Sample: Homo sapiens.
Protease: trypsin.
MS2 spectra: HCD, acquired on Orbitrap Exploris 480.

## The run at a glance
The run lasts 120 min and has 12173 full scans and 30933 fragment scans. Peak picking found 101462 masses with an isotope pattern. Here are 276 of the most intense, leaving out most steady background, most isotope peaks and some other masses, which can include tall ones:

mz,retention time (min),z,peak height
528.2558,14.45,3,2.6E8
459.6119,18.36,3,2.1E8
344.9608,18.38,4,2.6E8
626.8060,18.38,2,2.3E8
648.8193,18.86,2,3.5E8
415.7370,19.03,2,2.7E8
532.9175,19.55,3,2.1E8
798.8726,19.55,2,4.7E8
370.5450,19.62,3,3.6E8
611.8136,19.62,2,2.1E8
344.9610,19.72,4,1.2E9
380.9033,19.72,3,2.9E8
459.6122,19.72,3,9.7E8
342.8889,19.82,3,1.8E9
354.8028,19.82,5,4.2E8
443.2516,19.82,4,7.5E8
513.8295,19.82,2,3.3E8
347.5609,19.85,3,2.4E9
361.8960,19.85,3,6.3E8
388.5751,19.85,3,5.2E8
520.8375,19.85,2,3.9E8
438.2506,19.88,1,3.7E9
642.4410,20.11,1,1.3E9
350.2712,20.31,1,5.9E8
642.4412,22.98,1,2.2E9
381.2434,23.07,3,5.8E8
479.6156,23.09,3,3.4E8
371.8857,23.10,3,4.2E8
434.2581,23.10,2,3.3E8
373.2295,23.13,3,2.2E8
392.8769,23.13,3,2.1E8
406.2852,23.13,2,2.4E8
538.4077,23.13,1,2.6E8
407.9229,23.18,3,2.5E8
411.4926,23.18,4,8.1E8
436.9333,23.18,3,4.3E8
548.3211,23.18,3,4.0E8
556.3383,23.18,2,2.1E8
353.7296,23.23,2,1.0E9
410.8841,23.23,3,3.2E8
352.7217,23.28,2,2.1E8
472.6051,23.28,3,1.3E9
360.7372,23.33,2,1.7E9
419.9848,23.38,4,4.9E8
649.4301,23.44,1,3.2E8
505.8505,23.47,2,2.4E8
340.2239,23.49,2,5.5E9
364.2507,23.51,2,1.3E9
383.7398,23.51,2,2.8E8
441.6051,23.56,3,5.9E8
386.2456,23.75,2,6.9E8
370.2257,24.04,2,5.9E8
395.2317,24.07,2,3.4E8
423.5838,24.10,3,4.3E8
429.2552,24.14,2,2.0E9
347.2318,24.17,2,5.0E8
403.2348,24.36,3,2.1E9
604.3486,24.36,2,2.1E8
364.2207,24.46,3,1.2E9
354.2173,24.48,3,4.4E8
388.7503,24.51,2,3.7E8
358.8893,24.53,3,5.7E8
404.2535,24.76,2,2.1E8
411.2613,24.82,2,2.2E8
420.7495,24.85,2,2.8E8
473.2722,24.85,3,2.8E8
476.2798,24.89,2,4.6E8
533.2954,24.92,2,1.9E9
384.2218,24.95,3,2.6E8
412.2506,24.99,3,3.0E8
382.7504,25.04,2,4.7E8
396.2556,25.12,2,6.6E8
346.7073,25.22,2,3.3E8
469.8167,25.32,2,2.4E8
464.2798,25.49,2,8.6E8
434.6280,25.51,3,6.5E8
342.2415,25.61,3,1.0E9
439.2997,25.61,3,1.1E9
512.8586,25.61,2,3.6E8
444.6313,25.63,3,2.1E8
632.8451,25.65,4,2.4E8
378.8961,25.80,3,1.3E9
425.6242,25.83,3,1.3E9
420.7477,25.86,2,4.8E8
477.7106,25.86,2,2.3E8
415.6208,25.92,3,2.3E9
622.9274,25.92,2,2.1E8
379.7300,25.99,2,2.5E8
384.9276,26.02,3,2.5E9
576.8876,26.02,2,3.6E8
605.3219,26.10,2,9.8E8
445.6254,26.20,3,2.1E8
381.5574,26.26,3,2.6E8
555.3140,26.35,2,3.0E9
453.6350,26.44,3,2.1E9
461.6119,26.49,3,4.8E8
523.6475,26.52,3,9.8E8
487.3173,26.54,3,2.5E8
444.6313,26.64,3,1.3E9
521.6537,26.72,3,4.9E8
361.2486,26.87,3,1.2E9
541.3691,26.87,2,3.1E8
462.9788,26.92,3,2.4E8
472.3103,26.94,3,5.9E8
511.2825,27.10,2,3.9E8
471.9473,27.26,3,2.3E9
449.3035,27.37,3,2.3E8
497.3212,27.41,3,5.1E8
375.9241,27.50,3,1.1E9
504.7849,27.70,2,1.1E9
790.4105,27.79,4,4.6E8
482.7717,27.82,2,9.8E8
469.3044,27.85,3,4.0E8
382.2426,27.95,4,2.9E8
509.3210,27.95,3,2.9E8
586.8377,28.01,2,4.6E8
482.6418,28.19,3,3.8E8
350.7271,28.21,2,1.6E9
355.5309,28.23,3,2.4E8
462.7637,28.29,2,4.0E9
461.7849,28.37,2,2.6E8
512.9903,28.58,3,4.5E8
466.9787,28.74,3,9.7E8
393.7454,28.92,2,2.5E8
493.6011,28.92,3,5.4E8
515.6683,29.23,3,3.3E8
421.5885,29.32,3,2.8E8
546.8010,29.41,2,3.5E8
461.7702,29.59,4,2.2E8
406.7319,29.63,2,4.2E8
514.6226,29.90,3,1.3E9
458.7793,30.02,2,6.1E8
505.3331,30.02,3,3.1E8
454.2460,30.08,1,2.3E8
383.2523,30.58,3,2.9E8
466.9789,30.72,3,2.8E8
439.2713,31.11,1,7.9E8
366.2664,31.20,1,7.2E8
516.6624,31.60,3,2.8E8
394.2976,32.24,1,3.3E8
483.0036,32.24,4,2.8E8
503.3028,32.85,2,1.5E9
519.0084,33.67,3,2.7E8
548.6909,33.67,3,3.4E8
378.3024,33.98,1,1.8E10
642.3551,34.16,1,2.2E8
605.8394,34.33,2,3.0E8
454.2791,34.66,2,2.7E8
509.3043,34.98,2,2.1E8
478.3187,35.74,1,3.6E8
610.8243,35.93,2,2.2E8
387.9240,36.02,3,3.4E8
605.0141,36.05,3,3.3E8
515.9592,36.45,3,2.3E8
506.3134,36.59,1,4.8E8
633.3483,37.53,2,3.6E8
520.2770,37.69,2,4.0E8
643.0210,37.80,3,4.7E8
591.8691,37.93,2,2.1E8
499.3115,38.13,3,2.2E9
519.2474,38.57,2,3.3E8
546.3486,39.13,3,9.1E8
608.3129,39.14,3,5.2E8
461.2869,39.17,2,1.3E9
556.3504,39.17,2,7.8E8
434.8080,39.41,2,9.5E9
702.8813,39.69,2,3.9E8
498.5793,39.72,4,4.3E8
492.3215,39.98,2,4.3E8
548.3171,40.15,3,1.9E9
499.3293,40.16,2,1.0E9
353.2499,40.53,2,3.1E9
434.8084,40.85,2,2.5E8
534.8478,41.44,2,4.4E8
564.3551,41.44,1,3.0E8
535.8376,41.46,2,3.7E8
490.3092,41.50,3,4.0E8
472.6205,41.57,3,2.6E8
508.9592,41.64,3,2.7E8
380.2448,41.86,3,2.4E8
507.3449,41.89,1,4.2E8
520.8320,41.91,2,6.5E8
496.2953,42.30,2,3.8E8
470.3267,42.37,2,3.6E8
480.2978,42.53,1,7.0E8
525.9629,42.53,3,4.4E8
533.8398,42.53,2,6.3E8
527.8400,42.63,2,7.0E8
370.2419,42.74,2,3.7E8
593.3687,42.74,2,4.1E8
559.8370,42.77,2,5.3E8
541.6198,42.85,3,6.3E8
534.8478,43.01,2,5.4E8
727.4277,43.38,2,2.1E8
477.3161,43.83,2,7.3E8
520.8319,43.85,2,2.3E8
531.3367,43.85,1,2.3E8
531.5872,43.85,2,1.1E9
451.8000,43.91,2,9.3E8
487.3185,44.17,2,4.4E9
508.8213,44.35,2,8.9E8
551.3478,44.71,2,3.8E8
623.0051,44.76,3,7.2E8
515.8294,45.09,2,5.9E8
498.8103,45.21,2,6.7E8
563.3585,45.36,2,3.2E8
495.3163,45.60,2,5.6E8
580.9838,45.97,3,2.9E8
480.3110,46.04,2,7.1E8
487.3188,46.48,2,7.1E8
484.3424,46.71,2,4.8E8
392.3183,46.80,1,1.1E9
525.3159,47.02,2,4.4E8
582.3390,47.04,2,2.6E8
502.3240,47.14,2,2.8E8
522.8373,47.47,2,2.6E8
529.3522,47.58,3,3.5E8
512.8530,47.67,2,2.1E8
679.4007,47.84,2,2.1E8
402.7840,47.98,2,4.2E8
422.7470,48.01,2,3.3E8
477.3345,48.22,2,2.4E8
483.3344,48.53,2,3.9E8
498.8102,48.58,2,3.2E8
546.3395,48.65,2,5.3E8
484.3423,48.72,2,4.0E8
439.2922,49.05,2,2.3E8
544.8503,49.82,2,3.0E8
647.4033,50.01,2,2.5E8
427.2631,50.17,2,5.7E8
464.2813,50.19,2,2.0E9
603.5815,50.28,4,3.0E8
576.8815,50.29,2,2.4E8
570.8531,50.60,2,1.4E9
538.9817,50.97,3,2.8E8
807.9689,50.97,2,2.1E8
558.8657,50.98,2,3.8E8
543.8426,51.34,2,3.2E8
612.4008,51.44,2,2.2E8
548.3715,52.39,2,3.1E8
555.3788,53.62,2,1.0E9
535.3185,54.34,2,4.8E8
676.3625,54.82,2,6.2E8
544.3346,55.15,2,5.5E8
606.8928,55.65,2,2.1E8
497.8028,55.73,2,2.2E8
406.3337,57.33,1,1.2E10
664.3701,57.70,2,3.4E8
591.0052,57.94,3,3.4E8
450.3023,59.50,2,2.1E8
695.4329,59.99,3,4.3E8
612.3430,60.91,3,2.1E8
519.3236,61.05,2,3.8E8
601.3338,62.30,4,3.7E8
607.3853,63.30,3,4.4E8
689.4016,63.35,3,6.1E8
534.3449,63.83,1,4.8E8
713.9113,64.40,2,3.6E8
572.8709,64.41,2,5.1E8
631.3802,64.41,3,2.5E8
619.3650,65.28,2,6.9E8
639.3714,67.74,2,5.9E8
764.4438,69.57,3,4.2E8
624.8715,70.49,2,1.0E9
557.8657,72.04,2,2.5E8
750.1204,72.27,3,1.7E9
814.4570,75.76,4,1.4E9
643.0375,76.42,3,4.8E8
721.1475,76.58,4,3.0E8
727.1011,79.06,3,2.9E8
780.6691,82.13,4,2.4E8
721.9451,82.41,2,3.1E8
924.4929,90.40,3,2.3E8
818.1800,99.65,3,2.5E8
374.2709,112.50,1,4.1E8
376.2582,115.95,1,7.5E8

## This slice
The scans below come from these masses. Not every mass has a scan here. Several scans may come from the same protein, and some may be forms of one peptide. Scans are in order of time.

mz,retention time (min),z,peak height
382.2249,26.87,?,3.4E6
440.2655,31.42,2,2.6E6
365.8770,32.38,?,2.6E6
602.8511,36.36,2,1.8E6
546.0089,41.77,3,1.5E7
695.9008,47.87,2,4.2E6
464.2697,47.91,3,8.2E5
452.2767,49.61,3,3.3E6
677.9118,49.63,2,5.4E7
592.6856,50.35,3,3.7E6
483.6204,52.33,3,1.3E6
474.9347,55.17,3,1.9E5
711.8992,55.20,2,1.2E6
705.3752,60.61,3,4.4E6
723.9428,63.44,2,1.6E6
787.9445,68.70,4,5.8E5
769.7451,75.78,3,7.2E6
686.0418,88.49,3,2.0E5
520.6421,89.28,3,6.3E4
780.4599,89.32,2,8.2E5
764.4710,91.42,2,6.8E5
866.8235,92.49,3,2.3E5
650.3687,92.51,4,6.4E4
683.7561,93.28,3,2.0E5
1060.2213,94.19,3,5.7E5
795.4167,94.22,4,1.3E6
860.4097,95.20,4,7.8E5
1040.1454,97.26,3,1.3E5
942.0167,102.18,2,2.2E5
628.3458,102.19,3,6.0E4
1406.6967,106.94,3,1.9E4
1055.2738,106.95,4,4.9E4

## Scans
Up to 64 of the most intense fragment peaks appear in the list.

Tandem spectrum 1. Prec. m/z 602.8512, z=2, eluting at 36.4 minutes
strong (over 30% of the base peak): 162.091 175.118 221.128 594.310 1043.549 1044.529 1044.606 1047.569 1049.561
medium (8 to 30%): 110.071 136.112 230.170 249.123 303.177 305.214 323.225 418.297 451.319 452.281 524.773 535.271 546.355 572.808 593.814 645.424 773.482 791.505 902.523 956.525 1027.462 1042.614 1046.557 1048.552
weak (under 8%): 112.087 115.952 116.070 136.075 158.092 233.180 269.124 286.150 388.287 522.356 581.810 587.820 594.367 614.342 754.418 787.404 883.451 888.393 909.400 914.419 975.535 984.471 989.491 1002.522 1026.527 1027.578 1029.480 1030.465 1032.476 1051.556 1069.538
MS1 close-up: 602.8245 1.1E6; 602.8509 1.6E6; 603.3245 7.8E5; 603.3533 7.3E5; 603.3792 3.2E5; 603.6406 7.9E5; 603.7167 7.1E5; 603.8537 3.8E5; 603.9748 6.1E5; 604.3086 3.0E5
Call: [+304.2071]-LQVQEQR
P(correct): 90%
Alternative assignments: nothing close
Ion assignments: 175.118 y1, 303.177 y2, 546.355 b2, 305.214 tag ion, 418.297 b1, 902.523 b5, 645.424 b3, 773.482 b4, 158.092 y1-NH3, 112.087 Imm-R-NH3, 787.404 y6, 286.150 y2-NH3

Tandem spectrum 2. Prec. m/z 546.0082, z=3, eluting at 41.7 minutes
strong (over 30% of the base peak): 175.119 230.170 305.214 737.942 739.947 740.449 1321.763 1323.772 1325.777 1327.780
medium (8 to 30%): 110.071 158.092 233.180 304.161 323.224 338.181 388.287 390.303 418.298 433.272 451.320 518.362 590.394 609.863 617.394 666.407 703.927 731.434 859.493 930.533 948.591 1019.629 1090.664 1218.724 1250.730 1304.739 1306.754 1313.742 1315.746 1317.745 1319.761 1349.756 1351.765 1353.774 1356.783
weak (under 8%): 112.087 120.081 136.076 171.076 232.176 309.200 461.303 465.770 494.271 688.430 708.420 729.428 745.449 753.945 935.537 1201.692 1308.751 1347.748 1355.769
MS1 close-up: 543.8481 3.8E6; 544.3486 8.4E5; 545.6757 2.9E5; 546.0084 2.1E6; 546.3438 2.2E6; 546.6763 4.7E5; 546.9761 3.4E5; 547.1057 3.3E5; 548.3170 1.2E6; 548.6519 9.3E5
Call: [+304.2071]-LQAAGNAVK[+304.2071]R
P(correct): 99%
Alternative assignments: nothing close
Ion assignments: 175.119 y1, 305.214 tag ion, 418.298 b1, 1218.724 y9, 609.863 y9(2+), 1090.664 y8, 1019.629 y7, 617.394 b3, 590.394 y2-NH3, 948.591 y6, 390.303 a1, 930.533 b7, 158.092 y1-NH3, 518.362 a2, 859.493 b6, 688.430 b4, 112.087 Imm-R-NH3, 745.449 b5, 1201.692 y9-NH3

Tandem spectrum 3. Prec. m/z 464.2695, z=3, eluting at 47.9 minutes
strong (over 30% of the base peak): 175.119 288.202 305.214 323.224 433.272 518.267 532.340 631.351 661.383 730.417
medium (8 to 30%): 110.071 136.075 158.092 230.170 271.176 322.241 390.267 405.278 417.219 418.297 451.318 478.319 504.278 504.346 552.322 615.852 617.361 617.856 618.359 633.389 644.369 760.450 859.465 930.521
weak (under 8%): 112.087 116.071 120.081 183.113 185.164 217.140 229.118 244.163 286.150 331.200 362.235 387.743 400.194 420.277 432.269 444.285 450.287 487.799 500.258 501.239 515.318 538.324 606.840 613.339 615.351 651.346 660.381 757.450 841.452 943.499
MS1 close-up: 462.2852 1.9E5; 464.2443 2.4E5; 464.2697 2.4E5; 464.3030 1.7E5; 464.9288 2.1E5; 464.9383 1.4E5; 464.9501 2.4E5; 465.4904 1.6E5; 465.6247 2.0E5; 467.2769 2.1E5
Call: [+304.2071]-QVEVLTNQR
P(correct): 99%
Alternative assignments: nothing close
Ion assignments: 433.272 b1, 661.383 b3, 518.267 y4, 631.351 y5, 175.119 y1, 305.214 tag ion, 532.340 b2, 730.417 y6, 760.450 b4, 417.219 y3, 158.092 y1-NH3, 405.278 a1, 504.346 a2, 859.465 y7, 633.389 a3, 286.150 y2-NH3, 841.452 y7-H2O, 400.194 y3-NH3, 613.339 y5-H2O, 500.258 y4-H2O, 501.239 y4-NH3, 229.118 internal VE, 515.318 b2-NH3, 112.087 Imm-R-NH3

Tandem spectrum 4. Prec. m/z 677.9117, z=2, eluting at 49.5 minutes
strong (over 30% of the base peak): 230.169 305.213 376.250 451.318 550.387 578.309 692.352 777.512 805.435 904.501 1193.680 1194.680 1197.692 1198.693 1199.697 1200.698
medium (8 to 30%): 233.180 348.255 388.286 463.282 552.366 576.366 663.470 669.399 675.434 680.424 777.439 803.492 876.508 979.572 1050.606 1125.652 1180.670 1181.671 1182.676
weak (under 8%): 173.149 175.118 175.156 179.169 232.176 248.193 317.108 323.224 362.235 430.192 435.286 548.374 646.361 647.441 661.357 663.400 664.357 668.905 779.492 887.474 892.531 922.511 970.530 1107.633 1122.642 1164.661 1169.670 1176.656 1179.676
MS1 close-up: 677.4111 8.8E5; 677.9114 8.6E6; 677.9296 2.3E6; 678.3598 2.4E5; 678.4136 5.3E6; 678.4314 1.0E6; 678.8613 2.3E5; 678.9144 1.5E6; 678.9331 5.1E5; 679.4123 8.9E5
Call: [+304.2071]-ASDNLVK[+304.2071]
P(correct): 99%
Alternative assignments: nothing close
Ion assignments: 451.318 y1, 805.435 b5, 904.501 b6, 692.352 b4, 578.309 b3, 376.250 b1, 777.512 y4, 550.387 y2, 305.213 tag ion, 777.439 a5, 979.572 y6, 463.282 b2, 663.470 y3, 348.255 a1, 669.399 p-NH3(2+), 876.508 a6, 892.531 y5, 668.905 p-H2O(2+), 664.357 a4, 430.192 internal SDNL, 435.286 a2, 317.108 internal SDN, 887.474 b6-NH3

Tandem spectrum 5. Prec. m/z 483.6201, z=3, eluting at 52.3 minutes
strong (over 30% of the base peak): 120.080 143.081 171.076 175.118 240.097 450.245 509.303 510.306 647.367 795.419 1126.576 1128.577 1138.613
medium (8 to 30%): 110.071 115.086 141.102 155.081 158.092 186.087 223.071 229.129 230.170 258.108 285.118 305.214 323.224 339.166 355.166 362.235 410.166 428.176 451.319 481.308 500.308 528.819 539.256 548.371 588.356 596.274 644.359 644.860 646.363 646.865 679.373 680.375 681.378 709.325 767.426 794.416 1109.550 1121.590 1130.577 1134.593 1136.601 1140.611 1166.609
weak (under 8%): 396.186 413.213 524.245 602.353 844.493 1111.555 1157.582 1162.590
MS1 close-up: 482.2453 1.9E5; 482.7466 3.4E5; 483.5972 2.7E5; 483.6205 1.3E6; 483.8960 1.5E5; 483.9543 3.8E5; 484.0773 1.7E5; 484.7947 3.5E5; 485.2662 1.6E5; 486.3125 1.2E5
Call: [+304.2071]-K[+304.2071]FDGFAR
P(correct): 95%
Alternative assignments: nothing close
Ion assignments: 450.245 y4, 175.118 y1, 120.080 Imm-F, 528.819 b4(2+), 158.092 y1-NH3, 305.214 tag ion, 500.308 b3(2+), 229.129 y2-NH3, 602.353 b5(2+)

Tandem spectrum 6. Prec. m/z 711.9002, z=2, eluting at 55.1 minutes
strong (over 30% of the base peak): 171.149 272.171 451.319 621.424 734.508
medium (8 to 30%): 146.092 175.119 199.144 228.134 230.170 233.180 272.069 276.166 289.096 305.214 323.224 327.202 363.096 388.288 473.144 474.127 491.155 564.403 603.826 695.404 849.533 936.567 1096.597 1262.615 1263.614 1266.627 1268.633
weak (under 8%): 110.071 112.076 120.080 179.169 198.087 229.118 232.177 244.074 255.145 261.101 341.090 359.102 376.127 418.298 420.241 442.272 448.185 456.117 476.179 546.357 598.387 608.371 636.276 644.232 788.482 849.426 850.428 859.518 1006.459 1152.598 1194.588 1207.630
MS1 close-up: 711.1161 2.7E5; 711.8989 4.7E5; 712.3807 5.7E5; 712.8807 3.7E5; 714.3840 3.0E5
Call: VVQC[+57.0215]SDLGLK[+304.2071]
P(correct): 99%
Alternative assignments: nothing close
Ion assignments: 451.319 y1, 621.424 y3, 171.149 a2, 734.508 y4, 936.567 y6, 564.403 y2, 305.214 tag ion, 1096.597 y7, 849.533 y5, 327.202 b3, 363.096 internal C[+57.0215]SD, 199.144 b2, 603.826 y8-H2O(2+), 289.096 internal QC[+57.0215], 228.134 internal VQ, 491.155 internal QC[+57.0215]SD, 1207.630 y8-NH3, 261.101 internal QC[+57.0215]-CO, 476.179 internal C[+57.0215]SDL, 376.127 internal QC[+57.0215]S, 229.118 internal DL

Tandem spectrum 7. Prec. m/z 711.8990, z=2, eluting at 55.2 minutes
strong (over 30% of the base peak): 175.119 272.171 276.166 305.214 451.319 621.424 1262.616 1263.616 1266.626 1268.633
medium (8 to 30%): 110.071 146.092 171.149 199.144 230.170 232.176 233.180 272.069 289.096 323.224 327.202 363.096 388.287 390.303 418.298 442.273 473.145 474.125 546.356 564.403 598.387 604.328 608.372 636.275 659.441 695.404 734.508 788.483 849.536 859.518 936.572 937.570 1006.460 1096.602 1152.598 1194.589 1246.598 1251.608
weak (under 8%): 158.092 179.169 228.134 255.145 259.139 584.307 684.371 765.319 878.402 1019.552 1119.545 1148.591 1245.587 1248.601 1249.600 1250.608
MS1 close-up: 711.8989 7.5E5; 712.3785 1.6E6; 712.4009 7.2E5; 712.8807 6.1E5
The same precursor as scan 6 and at about the same time. Recurring here: scan 6's b3, y1, y2, y3, y4, y5, y6 and y7.
Call: VVQC[+57.0215]SDLGLK[+304.2071]
P(correct): 99%
Alternative assignments: nothing close
Ion assignments: 451.319 y1, 621.424 y3, 305.214 tag ion, 171.149 a2, 734.508 y4, 564.403 y2, 199.144 b2, 327.202 b3, 936.572 y6, 849.536 y5, 1096.602 y7, 363.096 internal C[+57.0215]SD

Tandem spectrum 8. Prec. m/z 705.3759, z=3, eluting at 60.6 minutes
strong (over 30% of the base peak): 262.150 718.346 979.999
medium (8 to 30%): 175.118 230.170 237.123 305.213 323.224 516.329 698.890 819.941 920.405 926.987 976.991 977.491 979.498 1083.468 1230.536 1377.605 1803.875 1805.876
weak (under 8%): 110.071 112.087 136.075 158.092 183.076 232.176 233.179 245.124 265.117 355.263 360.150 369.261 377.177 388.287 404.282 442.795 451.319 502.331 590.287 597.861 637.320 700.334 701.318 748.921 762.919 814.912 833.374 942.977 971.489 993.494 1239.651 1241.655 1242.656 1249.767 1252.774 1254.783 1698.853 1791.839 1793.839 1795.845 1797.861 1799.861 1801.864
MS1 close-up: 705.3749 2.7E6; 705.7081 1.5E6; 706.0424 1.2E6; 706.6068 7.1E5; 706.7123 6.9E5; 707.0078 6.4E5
Call: [+304.2071]-K[+304.2071]FFYSDQNVDSR
P(correct): 99%
Alternative assignments: nothing close
Ion assignments: 262.150 y2, 718.346 y6, 175.118 y1, 1377.605 y11, 698.890 b6(2+), 920.405 y8, 305.213 tag ion, 1083.468 y9, 1230.536 y10, 819.941 b8(2+), 926.987 b10(2+), 516.329 b3(2+), 762.919 b7(2+), 369.261 b1(2+), 136.075 Imm-Y, 158.092 y1-NH3, 597.861 b4(2+), 701.318 y6-NH3, 245.124 y2-NH3, 833.374 y7, 442.795 b2(2+), 700.334 y6-H2O, 590.287 y5, 377.177 y3, 360.150 y3-NH3, 112.087 Imm-R-NH3

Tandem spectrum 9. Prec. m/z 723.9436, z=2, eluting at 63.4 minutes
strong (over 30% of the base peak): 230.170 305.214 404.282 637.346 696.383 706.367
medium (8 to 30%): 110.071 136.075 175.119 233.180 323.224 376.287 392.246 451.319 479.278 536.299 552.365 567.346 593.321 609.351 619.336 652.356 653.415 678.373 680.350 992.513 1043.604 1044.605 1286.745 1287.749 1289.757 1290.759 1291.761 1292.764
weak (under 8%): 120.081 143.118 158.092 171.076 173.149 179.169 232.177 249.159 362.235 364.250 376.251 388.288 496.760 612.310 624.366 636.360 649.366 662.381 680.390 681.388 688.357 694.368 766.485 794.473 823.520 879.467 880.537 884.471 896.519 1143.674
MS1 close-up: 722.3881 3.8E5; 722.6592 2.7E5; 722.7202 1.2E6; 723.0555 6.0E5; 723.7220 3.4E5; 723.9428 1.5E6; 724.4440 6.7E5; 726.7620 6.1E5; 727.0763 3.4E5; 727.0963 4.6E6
Call: [+304.2071]-VYGGLTTK[+304.2071]
P(correct): 99%
Alternative assignments: nothing close
Ion assignments: 305.214 tag ion, 404.282 b1, 451.319 y1, 376.287 a1, 136.075 Imm-Y, 653.415 y3, 1043.604 y7, 567.346 b2, 552.365 y2, 681.388 b4, 880.537 y6, 794.473 b5, 624.366 b3, 823.520 y5

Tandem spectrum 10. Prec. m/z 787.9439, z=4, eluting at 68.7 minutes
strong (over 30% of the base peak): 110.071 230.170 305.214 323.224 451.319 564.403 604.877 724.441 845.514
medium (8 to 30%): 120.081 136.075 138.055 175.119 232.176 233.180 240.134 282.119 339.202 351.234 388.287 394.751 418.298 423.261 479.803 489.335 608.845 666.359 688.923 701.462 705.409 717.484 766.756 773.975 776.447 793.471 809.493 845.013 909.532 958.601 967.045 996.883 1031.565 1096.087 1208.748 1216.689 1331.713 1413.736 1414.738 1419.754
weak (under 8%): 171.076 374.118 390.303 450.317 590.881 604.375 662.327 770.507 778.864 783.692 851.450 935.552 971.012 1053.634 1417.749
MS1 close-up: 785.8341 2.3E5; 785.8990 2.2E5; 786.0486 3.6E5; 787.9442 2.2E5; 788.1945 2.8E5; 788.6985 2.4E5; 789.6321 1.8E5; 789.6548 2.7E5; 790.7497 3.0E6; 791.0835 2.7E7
Call: [+304.2071]-LASEAK[+304.2071]PAAVAAEN[+0.9840]EEIGSHIK[+304.2071]
P(correct): 99%
Alternative assignments: nothing close
Ion assignments: 451.319 y1, 604.877 b6(2+), 564.403 y2, 110.071 Imm-H, 845.514 y5, 724.441 b9(2+), 305.214 tag ion, 773.975 b10(2+), 909.532 b13(2+), 809.493 b11(2+), 701.462 y3, 418.298 b1, 351.234 y3(2+), 845.013 b12(2+), 1096.087 b16(2+), 479.803 y6(2+), 240.134 internal PAA, 1331.713 y9, 423.261 y5(2+), 967.045 b14(2+), 776.447 b5, 705.409 b4, 688.923 b8(2+), 1031.565 b15(2+), 608.845 y8(2+), 489.335 b2, 958.601 y6, 1208.748 b6, 394.751 y4(2+), 666.359 y9(2+), 1216.689 y8, 339.202 internal PAAV, 282.119 internal GSH, 783.692 p-NH3(4+), 851.450 y13(2+), 971.012 y16(2+), 390.303 a1, 374.118 internal EN[+0.9840]E

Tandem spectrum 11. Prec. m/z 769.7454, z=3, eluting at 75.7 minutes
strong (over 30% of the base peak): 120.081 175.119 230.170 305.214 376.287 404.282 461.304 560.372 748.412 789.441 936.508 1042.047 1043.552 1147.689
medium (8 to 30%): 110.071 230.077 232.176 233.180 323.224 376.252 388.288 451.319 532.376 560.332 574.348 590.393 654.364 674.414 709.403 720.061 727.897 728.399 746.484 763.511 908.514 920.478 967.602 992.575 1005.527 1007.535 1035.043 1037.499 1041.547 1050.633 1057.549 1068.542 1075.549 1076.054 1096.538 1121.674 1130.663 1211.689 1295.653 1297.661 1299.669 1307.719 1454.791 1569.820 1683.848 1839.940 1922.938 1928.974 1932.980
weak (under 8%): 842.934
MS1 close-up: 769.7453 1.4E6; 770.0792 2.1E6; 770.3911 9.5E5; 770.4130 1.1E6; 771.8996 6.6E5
Call: [+304.2071]-VGVNDFC[+57.0215]PM[+15.9949]GFGVK[+304.2071]R
P(correct): 99%
Alternative assignments: nothing close
Ion assignments: 789.441 b5, 748.412 p-CH4SO(3+), 1147.689 y8-CH4SO, 404.282 b1, 120.081 Imm-F, 175.119 y1, 305.214 tag ion, 376.287 a1, 461.304 b2, 560.372 b3, 936.508 b6, 1096.538 b7, 1307.719 y9-CH4SO, 967.602 y6, 1068.542 a7, 1683.848 y12-CH4SO, 1454.791 y10-CH4SO, 674.414 b4, 908.514 a6, 763.511 y4, 1211.689 y8, 532.376 a3, 1569.820 y11-CH4SO, 746.484 y4-NH3, 1050.633 y7-CH4SO, 590.393 y2-NH3, 1839.940 y14-CH4SO

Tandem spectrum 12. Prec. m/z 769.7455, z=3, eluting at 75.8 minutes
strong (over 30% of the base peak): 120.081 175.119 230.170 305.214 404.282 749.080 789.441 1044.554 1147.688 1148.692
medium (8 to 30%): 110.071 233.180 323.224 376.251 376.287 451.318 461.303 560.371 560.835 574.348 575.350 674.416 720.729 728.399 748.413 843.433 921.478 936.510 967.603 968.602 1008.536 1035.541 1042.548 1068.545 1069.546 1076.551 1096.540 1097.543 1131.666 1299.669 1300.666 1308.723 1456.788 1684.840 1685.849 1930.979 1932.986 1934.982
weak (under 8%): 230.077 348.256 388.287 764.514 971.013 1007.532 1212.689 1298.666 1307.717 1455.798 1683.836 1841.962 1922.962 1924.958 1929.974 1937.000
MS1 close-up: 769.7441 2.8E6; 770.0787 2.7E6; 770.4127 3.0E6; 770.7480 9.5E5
Same precursor as scan 11 and at about the same time. The peaks in common include scan 11's b2, b3, b4, b5, b6, b7, y1 and y6.
Call: [+304.2071]-VGVNDFC[+57.0215]PM[+15.9949]GFGVK[+304.2071]R
P(correct): 99%
Alternative assignments: nothing close
Ion assignments: 789.441 b5, 404.282 b1, 120.081 Imm-F, 1148.692 y8-CH4SO+i, 175.119 y1, 305.214 tag ion, 1147.688 y8-CH4SO, 376.287 a1, 461.303 b2, 560.371 b3, 936.510 b6, 748.413 p-CH4SO(3+), 1097.543 b7+i, 968.602 y6+i, 1096.540 b7, 1069.546 a7+i, 967.603 y6, 674.416 b4, 1068.545 a7, 1307.717 y9-CH4SO

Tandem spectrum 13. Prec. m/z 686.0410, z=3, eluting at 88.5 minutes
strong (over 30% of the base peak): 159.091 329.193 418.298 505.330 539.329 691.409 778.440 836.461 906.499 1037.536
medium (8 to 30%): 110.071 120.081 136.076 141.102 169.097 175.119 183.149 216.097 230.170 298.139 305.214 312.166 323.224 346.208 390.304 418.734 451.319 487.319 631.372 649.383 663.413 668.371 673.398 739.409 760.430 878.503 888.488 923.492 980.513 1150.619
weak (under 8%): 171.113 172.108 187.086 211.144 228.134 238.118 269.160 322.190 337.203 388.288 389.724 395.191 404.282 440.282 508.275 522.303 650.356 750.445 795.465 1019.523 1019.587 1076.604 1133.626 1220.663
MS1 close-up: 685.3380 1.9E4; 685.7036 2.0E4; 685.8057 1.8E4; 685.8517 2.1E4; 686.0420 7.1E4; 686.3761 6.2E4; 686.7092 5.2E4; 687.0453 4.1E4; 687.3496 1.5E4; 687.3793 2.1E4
Call: [+304.2071]-LSWSQLGGSPAEPIPGR
P(correct): 99%
Alternative assignments: nothing close
Ion assignments: 539.329 y5, 836.461 y8, 1037.536 y11, 505.330 b2, 329.193 y3, 906.499 b5, 418.298 b1, 159.091 Imm-W, 778.440 b4, 691.409 b3, 298.139 internal PAE, 169.097 internal PA, 312.166 y3-NH3, 760.430 b4-H2O, 980.513 y10, 175.119 y1, 739.409 y7, 141.102 internal PA-CO, 888.488 b5-H2O, 1150.619 y12, 668.371 y6, 216.097 internal SQ, 305.214 tag ion, 418.734 y8(2+), 487.319 b2-H2O, 663.413 a3, 183.149 internal PI-CO, 878.503 a5, 673.398 b3-H2O, 923.492 y9, 390.304 a1, 1133.626 b8, 1019.523 y11-H2O, 395.191 internal PAEP, 1220.663 b9, 508.275 internal PAEPI, 1019.587 b6, 650.356 y6-H2O, 211.144 internal PI, 1076.604 b7, 171.113 internal LG, 228.134 internal LGG, 522.303 y5-NH3, 750.445 a4

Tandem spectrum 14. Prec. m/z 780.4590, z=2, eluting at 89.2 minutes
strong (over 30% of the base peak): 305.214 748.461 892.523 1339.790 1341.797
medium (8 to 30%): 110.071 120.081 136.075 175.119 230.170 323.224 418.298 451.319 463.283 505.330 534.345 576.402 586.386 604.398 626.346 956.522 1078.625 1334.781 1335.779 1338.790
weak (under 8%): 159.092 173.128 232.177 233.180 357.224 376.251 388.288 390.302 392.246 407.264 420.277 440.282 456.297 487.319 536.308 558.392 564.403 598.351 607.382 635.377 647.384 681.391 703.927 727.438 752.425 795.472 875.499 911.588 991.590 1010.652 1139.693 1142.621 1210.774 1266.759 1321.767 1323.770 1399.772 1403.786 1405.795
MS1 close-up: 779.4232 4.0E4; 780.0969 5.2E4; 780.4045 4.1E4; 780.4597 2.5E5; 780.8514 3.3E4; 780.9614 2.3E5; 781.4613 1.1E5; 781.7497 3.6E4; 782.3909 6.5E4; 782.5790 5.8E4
Call: [+304.2071]-LSVPPLVEVM[+15.9949]R
P(correct): 99%
Alternative assignments: nothing close
Ion assignments: 748.461 p-CH4SO(2+), 892.523 y8-CH4SO, 305.214 tag ion, 604.398 b3, 505.330 b2, 175.119 y1, 1078.625 y10-CH4SO, 418.298 b1, 586.386 b3-H2O, 576.402 a3, 956.522 y8, 390.302 a1, 991.590 y9-CH4SO, 1142.621 y10, 911.588 b6, 357.224 y3-CH4SO, 795.472 y7-CH4SO, 1139.693 b8, 1010.652 b7, 487.319 b2-H2O

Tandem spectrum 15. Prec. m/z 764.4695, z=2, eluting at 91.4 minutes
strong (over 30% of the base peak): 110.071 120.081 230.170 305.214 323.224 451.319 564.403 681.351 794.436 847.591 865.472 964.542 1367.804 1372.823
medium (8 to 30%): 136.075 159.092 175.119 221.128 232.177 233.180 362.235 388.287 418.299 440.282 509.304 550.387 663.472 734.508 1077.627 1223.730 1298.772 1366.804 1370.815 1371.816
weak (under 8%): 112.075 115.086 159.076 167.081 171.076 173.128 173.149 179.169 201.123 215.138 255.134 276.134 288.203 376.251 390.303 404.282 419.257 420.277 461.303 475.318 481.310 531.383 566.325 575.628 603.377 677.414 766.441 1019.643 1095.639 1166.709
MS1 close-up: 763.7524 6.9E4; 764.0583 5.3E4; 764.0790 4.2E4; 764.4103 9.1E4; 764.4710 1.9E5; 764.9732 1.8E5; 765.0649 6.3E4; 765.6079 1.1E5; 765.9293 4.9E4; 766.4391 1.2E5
Call: [+304.2071]-GFGDLAVLK[+304.2071]
P(correct): 99%
Alternative assignments: nothing close
Ion assignments: 451.319 y1, 120.081 Imm-F, 865.472 b6, 681.351 b4, 964.542 b7, 305.214 tag ion, 564.403 y2, 794.436 b5, 847.591 y5, 1077.627 b8, 663.472 y3, 734.508 y4, 362.235 b1, 509.304 b2, 481.310 a2, 566.325 b3, 1019.643 y7, 766.441 a5, 1166.709 y8

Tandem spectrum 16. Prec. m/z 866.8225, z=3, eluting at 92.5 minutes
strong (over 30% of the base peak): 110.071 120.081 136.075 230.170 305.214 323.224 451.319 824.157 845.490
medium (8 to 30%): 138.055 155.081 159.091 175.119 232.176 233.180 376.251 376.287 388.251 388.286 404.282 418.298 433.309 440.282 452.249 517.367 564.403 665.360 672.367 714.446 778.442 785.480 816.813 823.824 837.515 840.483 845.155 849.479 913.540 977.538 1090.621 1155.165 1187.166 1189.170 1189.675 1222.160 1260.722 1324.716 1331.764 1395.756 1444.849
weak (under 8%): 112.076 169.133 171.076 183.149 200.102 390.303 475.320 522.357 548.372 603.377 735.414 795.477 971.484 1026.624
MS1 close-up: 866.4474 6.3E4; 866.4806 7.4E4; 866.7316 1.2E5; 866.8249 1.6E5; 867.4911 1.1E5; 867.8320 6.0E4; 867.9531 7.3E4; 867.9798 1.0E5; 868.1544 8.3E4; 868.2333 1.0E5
Call: [+304.2071]-M[+15.9949]VGGIAQIIAAQEEM[+15.9949]LRK[+304.2071]
P(correct): 90%
Alternative assignments: nothing close
Ion assignments: 845.490 p-CH4SO(3+), 451.319 y1, 305.214 tag ion, 1189.675 y7-CH4SO, 1331.764 y9-CH4SO, 778.442 b5, 977.538 b7, 1444.849 y10-CH4SO, 433.309 y1-H2O, 714.446 b5-CH4SO, 1260.722 y8-CH4SO, 785.480 b6-CH4SO, 452.249 b1, 1090.621 b8, 913.540 b7-CH4SO, 665.360 b4, 849.479 b6, 1395.756 y9, 1324.716 y8, 1026.624 b8-CH4SO

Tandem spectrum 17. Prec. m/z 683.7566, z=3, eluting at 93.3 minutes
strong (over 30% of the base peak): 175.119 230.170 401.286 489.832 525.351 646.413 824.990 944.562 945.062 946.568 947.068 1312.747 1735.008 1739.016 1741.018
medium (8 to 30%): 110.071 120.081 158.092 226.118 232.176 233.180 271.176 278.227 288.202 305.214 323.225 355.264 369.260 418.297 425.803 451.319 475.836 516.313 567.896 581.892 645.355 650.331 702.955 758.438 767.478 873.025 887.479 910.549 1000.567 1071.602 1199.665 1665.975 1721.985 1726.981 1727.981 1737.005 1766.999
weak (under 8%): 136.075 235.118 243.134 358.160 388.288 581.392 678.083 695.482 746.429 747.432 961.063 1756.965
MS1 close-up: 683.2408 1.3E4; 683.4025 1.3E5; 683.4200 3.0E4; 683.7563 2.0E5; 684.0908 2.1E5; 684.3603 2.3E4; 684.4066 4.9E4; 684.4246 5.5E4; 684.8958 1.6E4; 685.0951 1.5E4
Call: [+304.2071]-K[+304.2071]IQAIELEDLLR
P(correct): 99%
Alternative assignments: nothing close
Ion assignments: 401.286 y3, 175.119 y1, 824.990 b9(2+), 1312.747 y11, 646.413 b6(2+), 489.832 b3(2+), 525.351 b4(2+), 758.438 y6, 1071.602 y9, 581.892 b5(2+), 1199.665 y10, 516.313 y4, 887.479 y7, 305.214 tag ion, 1000.567 y8, 369.260 b1(2+), 425.803 b2(2+), 767.478 b8(2+), 702.955 b7(2+), 873.025 b10-NH3(2+), 271.176 y2-NH3, 645.355 y5, 158.092 y1-NH3, 288.202 y2, 243.134 internal IE, 678.083 p-NH3(3+), 358.160 internal LED

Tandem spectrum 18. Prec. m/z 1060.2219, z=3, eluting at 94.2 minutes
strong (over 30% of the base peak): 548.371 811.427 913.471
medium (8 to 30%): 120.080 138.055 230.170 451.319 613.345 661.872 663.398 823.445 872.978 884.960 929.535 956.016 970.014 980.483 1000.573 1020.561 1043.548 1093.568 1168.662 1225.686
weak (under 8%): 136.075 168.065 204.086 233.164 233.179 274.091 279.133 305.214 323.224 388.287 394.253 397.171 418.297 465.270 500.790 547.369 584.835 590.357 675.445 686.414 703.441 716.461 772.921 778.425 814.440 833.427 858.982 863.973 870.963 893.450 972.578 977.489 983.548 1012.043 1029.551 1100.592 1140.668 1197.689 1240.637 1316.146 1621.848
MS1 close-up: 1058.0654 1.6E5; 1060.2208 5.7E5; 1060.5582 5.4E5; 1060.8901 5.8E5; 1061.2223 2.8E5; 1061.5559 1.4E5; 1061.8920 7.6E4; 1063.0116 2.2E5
Call: [+304.2071]-ERIPEAPAGPPSDFGLFLSDDDPK[+304.2071]
P(correct): 99%
Alternative assignments: nothing close
Ion assignments: 548.371 y2, 913.471 b15(2+), 811.427 b13(2+), 970.014 b16(2+), 1225.686 b9, 980.483 y6, 1000.573 b6, 929.535 b5, 613.345 b9(2+), 451.319 y1, 663.398 y3, 1093.568 y7, 1043.548 b17(2+), 120.080 Imm-F, 1168.662 b8, 661.872 b10(2+), 884.960 b14(2+), 778.425 y4, 1240.637 y8, 305.214 tag ion, 893.450 y5, 1140.668 a8, 1621.848 b13, 590.357 b2, 1197.689 a9, 703.441 b3, 397.171 internal PPSD, 972.578 a6, 686.414 b3-NH3, 1316.146 b22(2+), 675.445 a3, 977.489 y15(2+), 584.835 b8(2+), 983.548 b6-NH3, 500.790 b6(2+), 465.270 b5(2+)

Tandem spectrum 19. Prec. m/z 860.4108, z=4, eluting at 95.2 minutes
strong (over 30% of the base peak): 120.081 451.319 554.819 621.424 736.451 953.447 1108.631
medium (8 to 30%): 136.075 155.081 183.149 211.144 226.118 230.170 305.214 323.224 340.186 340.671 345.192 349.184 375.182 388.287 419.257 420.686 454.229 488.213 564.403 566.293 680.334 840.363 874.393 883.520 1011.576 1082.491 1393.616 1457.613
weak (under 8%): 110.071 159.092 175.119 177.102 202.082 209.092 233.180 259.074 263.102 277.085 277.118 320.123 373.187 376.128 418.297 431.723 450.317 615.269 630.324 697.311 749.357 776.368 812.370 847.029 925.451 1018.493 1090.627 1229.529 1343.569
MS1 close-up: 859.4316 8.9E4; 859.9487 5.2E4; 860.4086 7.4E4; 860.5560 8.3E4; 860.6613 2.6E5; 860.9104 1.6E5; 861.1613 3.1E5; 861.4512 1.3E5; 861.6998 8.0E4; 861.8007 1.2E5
Call: [+304.2071]-NM[+15.9949]NC[+57.0215]IEM[+15.9949]GGNPLENSGFEPGAFDGLK[+304.2071]
P(correct): 99%
Alternative assignments: nothing close
Ion assignments: 451.319 y1, 120.081 Imm-F, 621.424 y3, 736.451 y4, 554.819 y8(2+), 953.447 b5, 1108.631 y8, 226.118 internal PGA, 840.363 b4, 1457.613 b10, 883.520 y5, 155.081 internal PG, 1082.491 b6, 305.214 tag ion, 488.213 internal PGAFD, 564.403 y2, 183.149 internal PL-CO, 1393.616 b10-CH4SO, 340.186 internal PLE, 680.334 b3, 211.144 internal PL, 454.229 internal NPLE, 566.293 b2, 419.257 b1, 1011.576 y7, 1018.493 b6-CH4SO, 376.128 internal M[+15.9949]GGN, 373.187 internal PGAF, 812.370 a4, 202.082 internal NS, 1229.529 b7, 259.074 internal EM[+15.9949]-H2O, 925.451 a5, 263.102 internal FD, 277.118 internal FE, 776.368 b4-CH4SO, 1343.569 b9, 320.123 internal FDG, 1090.627 y8-H2O, 277.085 internal EM[+15.9949]

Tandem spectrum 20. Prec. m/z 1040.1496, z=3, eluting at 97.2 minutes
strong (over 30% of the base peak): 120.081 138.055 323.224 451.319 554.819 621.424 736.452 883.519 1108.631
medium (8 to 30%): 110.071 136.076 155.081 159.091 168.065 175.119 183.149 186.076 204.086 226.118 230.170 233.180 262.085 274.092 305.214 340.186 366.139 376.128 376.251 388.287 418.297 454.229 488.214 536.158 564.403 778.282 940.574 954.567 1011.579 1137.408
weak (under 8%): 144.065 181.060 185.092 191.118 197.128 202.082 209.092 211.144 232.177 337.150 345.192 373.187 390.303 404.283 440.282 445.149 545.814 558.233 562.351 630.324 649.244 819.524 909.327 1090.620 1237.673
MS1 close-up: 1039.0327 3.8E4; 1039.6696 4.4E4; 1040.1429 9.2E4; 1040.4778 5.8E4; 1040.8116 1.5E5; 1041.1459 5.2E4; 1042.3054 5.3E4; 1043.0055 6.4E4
Relative to scan 19, the neutral mass is about 320.19 Da lighter. The peaks in common include that scan's y1, y2, y3, y4, y5, y7, y8 and y8(2+). Moved by the same mass: scan 19's b7 to 909.327, b10 to 1137.408.
Call: NM[+15.9949]NC[+57.0215]IEMGGNPLENSGFEPGAFDGLK[+304.2071]
P(correct): 90%
Alternative assignments: nothing close
Ion assignments: 451.319 y1, 1108.631 y8, 621.424 y3, 120.081 Imm-F, 736.452 y4, 883.519 y5, 554.819 y8(2+), 226.118 internal PGA, 305.214 tag ion, 155.081 internal PG, 564.403 y2, 183.149 internal PL-CO, 340.186 internal PLE, 488.214 internal PGAFD, 262.085 b2, 536.158 b4, 1011.579 y7, 1137.408 b10, 454.229 internal NPLE, 778.282 b6, 376.128 b3, 211.144 internal PL, 649.244 b5, 373.187 internal PGAF, 1237.673 y9, 1090.620 y8-H2O, 909.327 b7, 202.082 internal NS, 545.814 y8-H2O(2+)

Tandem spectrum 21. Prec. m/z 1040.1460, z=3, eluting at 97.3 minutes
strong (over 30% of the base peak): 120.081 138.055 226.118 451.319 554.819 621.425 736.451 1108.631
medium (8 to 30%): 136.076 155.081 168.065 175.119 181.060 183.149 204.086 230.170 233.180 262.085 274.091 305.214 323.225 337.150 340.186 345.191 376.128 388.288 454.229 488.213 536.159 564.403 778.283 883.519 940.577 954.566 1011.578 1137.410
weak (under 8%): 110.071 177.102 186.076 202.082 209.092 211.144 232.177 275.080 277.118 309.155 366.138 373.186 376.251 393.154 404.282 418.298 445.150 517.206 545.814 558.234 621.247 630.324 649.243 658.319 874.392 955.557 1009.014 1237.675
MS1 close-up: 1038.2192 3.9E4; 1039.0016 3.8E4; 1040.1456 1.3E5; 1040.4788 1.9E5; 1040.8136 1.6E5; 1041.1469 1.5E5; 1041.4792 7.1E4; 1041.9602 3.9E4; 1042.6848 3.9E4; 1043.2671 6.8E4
Same precursor as scan 20 and at about the same time. The peaks in common include that scan's y2, y3, y4, y5, y7, y8, y8(2+) and y9.
Call: NM[+15.9949]NC[+57.0215]IEMGGNPLENSGFEPGAFDGLK[+304.2071]
P(correct): 99%
Alternative assignments: nothing close
Ion assignments: 451.319 y1, 621.425 y3, 1108.631 y8, 120.081 Imm-F, 736.451 y4, 554.819 y8(2+), 226.118 internal PGA, 883.519 y5, 155.081 internal PG, 262.085 b2, 305.214 tag ion, 183.149 internal PL-CO, 488.213 internal PGAFD, 564.403 y2, 536.159 b4, 340.186 internal PLE, 1011.578 y7, 778.283 b6, 1137.410 b10, 454.229 internal NPLE, 376.128 b3, 954.566 y6, 373.186 internal PGAF, 211.144 internal PL, 202.082 internal NS, 1237.675 y9, 649.243 b5, 275.080 internal NC[+57.0215], 517.206 internal NC[+57.0215]IE, 277.118 internal FE, 545.814 y8-H2O(2+), 621.247 a5

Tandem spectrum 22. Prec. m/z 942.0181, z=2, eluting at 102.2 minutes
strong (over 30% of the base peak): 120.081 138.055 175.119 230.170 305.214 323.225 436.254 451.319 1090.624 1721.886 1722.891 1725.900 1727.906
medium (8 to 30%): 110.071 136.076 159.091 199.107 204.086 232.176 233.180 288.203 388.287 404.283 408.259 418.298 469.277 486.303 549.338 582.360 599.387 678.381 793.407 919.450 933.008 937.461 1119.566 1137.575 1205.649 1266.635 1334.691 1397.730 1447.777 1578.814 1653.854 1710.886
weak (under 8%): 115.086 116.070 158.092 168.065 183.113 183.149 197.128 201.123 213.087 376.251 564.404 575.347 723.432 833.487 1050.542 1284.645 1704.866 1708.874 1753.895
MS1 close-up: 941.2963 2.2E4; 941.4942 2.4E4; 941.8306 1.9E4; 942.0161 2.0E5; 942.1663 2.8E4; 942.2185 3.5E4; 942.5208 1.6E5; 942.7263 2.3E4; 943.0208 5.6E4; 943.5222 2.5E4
Call: [+304.2071]-MIEN[+0.9840]GSLSFLPTLR
P(correct): 99%
Alternative assignments: nothing close
Ion assignments: 1090.624 y10, 120.081 Imm-F, 436.254 b1, 175.119 y1, 305.214 tag ion, 1447.777 y13, 793.407 b4, 1334.691 y12, 469.277 y4-NH3, 486.303 y4, 1205.649 y11, 549.338 b2, 1137.575 b8, 408.259 a1, 582.360 y5-NH3, 199.107 internal PT, 937.461 b6, 1119.566 b8-H2O, 933.008 p-H2O(2+), 1266.635 b9-H2O, 678.381 b3, 1578.814 b12-NH3, 919.450 b6-H2O, 599.387 y5, 288.203 y2, 1397.730 b10, 201.123 internal SL, 158.092 y1-NH3, 1284.645 b9, 833.487 y7, 1050.542 b7, 183.113 internal SL-H2O

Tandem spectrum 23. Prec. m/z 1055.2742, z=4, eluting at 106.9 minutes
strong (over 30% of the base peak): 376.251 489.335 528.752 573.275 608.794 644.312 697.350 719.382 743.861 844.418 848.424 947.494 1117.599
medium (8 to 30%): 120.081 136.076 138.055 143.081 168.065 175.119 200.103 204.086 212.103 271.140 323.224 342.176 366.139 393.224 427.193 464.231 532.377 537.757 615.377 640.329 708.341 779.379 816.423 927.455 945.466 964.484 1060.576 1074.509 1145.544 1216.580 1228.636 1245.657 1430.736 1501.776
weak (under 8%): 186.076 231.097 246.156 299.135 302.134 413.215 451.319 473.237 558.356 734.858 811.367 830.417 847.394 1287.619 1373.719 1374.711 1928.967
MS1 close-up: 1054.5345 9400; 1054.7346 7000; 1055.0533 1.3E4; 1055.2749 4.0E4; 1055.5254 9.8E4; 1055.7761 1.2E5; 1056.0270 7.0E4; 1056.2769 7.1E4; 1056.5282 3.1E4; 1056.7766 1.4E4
Call: [+304.2071]-ALC[+47.9847]GFTEAAAQAAYLVGVSDPNSQAGQQGLVEPTQFAR
P(correct): 90%
Alternative assignments: nothing close
Ion assignments: 719.382 y6, 848.424 y7, 489.335 b2, 1117.599 y10, 844.418 b5, 947.494 y8, 376.251 b1, 697.350 b4, 1430.736 y13, 271.140 internal AAQ, 1501.776 y14, 200.103 internal AQ, 927.455 b6-H2O, 1245.657 y11, 1145.544 b8, 816.423 a5, 136.076 Imm-Y, 640.329 b3, 342.176 internal AAAQ, 212.103 internal PN, 175.119 y1, 120.081 Imm-F, 964.484 y18(2+), 427.193 internal PNSQ, 945.466 b6, 1060.576 y9, 1216.580 b9, 1074.509 b7, 393.224 y3, 143.081 internal AA, 1228.636 y11-NH3, 246.156 y2, 299.135 internal PNS, 1287.619 b10, 830.417 y7-H2O, 231.097 internal TE, 1374.711 y12+i, 302.134 internal TEA, 1373.719 y12

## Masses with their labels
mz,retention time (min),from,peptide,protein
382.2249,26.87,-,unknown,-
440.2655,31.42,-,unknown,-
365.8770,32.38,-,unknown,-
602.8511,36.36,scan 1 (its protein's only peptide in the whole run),[+304.2071]-LQVQEQR,TMEM9B (or a close relative) (rests on one peptide)
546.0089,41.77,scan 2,[+304.2071]-LQAAGNAVK[+304.2071]R,TLN1 (or a close relative)
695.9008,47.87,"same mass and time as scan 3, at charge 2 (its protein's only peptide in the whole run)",[+304.2071]-QVEVLTNQR,DES (rests on one peptide)
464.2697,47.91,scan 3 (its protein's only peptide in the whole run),[+304.2071]-QVEVLTNQR,DES (rests on one peptide)
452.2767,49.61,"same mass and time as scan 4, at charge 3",[+304.2071]-ASDNLVK[+304.2071],TLN1
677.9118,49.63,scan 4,[+304.2071]-ASDNLVK[+304.2071],TLN1
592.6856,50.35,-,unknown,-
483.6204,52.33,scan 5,[+304.2071]-K[+304.2071]FDGFAR,MYO1F
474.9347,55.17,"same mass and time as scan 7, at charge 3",VVQC[+57.0215]SDLGLK[+304.2071],BGN
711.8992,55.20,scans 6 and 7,VVQC[+57.0215]SDLGLK[+304.2071],BGN
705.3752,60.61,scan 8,[+304.2071]-K[+304.2071]FFYSDQNVDSR,TLN1 (or a close relative)
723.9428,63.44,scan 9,[+304.2071]-VYGGLTTK[+304.2071],PDCD6IP
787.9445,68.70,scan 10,[+304.2071]-LASEAK[+304.2071]PAAVAAEN[+0.9840]EEIGSHIK[+304.2071],TLN1
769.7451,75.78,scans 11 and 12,[+304.2071]-VGVNDFC[+57.0215]PM[+15.9949]GFGVK[+304.2071]R,BGN
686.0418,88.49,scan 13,[+304.2071]-LSWSQLGGSPAEPIPGR,BCAM
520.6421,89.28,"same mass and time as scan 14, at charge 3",[+304.2071]-LSVPPLVEVM[+15.9949]R,BCAM
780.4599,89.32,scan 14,[+304.2071]-LSVPPLVEVM[+15.9949]R,BCAM
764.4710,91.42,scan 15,[+304.2071]-GFGDLAVLK[+304.2071],MYO1F (or a close relative)
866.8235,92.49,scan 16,[+304.2071]-M[+15.9949]VGGIAQIIAAQEEM[+15.9949]LRK[+304.2071],TLN1
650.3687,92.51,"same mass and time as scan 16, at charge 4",[+304.2071]-M[+15.9949]VGGIAQIIAAQEEM[+15.9949]LRK[+304.2071],TLN1
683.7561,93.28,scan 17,[+304.2071]-K[+304.2071]IQAIELEDLLR,BGN
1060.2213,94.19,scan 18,[+304.2071]-ERIPEAPAGPPSDFGLFLSDDDPK[+304.2071],TLN1
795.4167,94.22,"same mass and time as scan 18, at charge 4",[+304.2071]-ERIPEAPAGPPSDFGLFLSDDDPK[+304.2071],TLN1
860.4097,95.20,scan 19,[+304.2071]-NM[+15.9949]NC[+57.0215]IEM[+15.9949]GGNPLENSGFEPGAFDGLK[+304.2071],BGN
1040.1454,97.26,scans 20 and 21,NM[+15.9949]NC[+57.0215]IEMGGNPLENSGFEPGAFDGLK[+304.2071],BGN
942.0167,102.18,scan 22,[+304.2071]-MIEN[+0.9840]GSLSFLPTLR,BGN
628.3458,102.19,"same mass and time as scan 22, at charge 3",[+304.2071]-MIEN[+0.9840]GSLSFLPTLR,BGN
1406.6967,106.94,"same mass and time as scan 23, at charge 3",[+304.2071]-ALC[+47.9847]GFTEAAAQAAYLVGVSDPNSQAGQQGLVEPTQFAR,TLN1
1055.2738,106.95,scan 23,[+304.2071]-ALC[+47.9847]GFTEAAAQAAYLVGVSDPNSQAGQQGLVEPTQFAR,TLN1

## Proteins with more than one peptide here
- Scans 2, 4, 8, 10, 16, 18 and 23: 7 peptides of Talin-1 (TLN1, Q9Y490). These scans cover residues 34-57, 196-207, 1432-1469, 1896-1917, 2456-2472 and 2494-2511 of its 2541 residues. 2 of the peptides could also come from a close relative.
- Scans 5 and 15: 2 peptides of Unconventional myosin-If (MYO1F, O00160). These scans cover residues 692-698 and 897-905 of its 1098 residues. 1 of the peptides could also come from a close relative.
- Scans 6, 7, 11, 12, 17, 19, 20, 21 and 22: 5 peptides of Biglycan (BGN, P21810). These scans cover residues 73-82, 184-209, 240-251, 267-280 and 315-329 of its 368 residues.
- Scans 13 and 14: 2 peptides of Basal cell adhesion molecule (BCAM, P50895). These scans cover residues 35-45 and 483-499 of its 628 residues.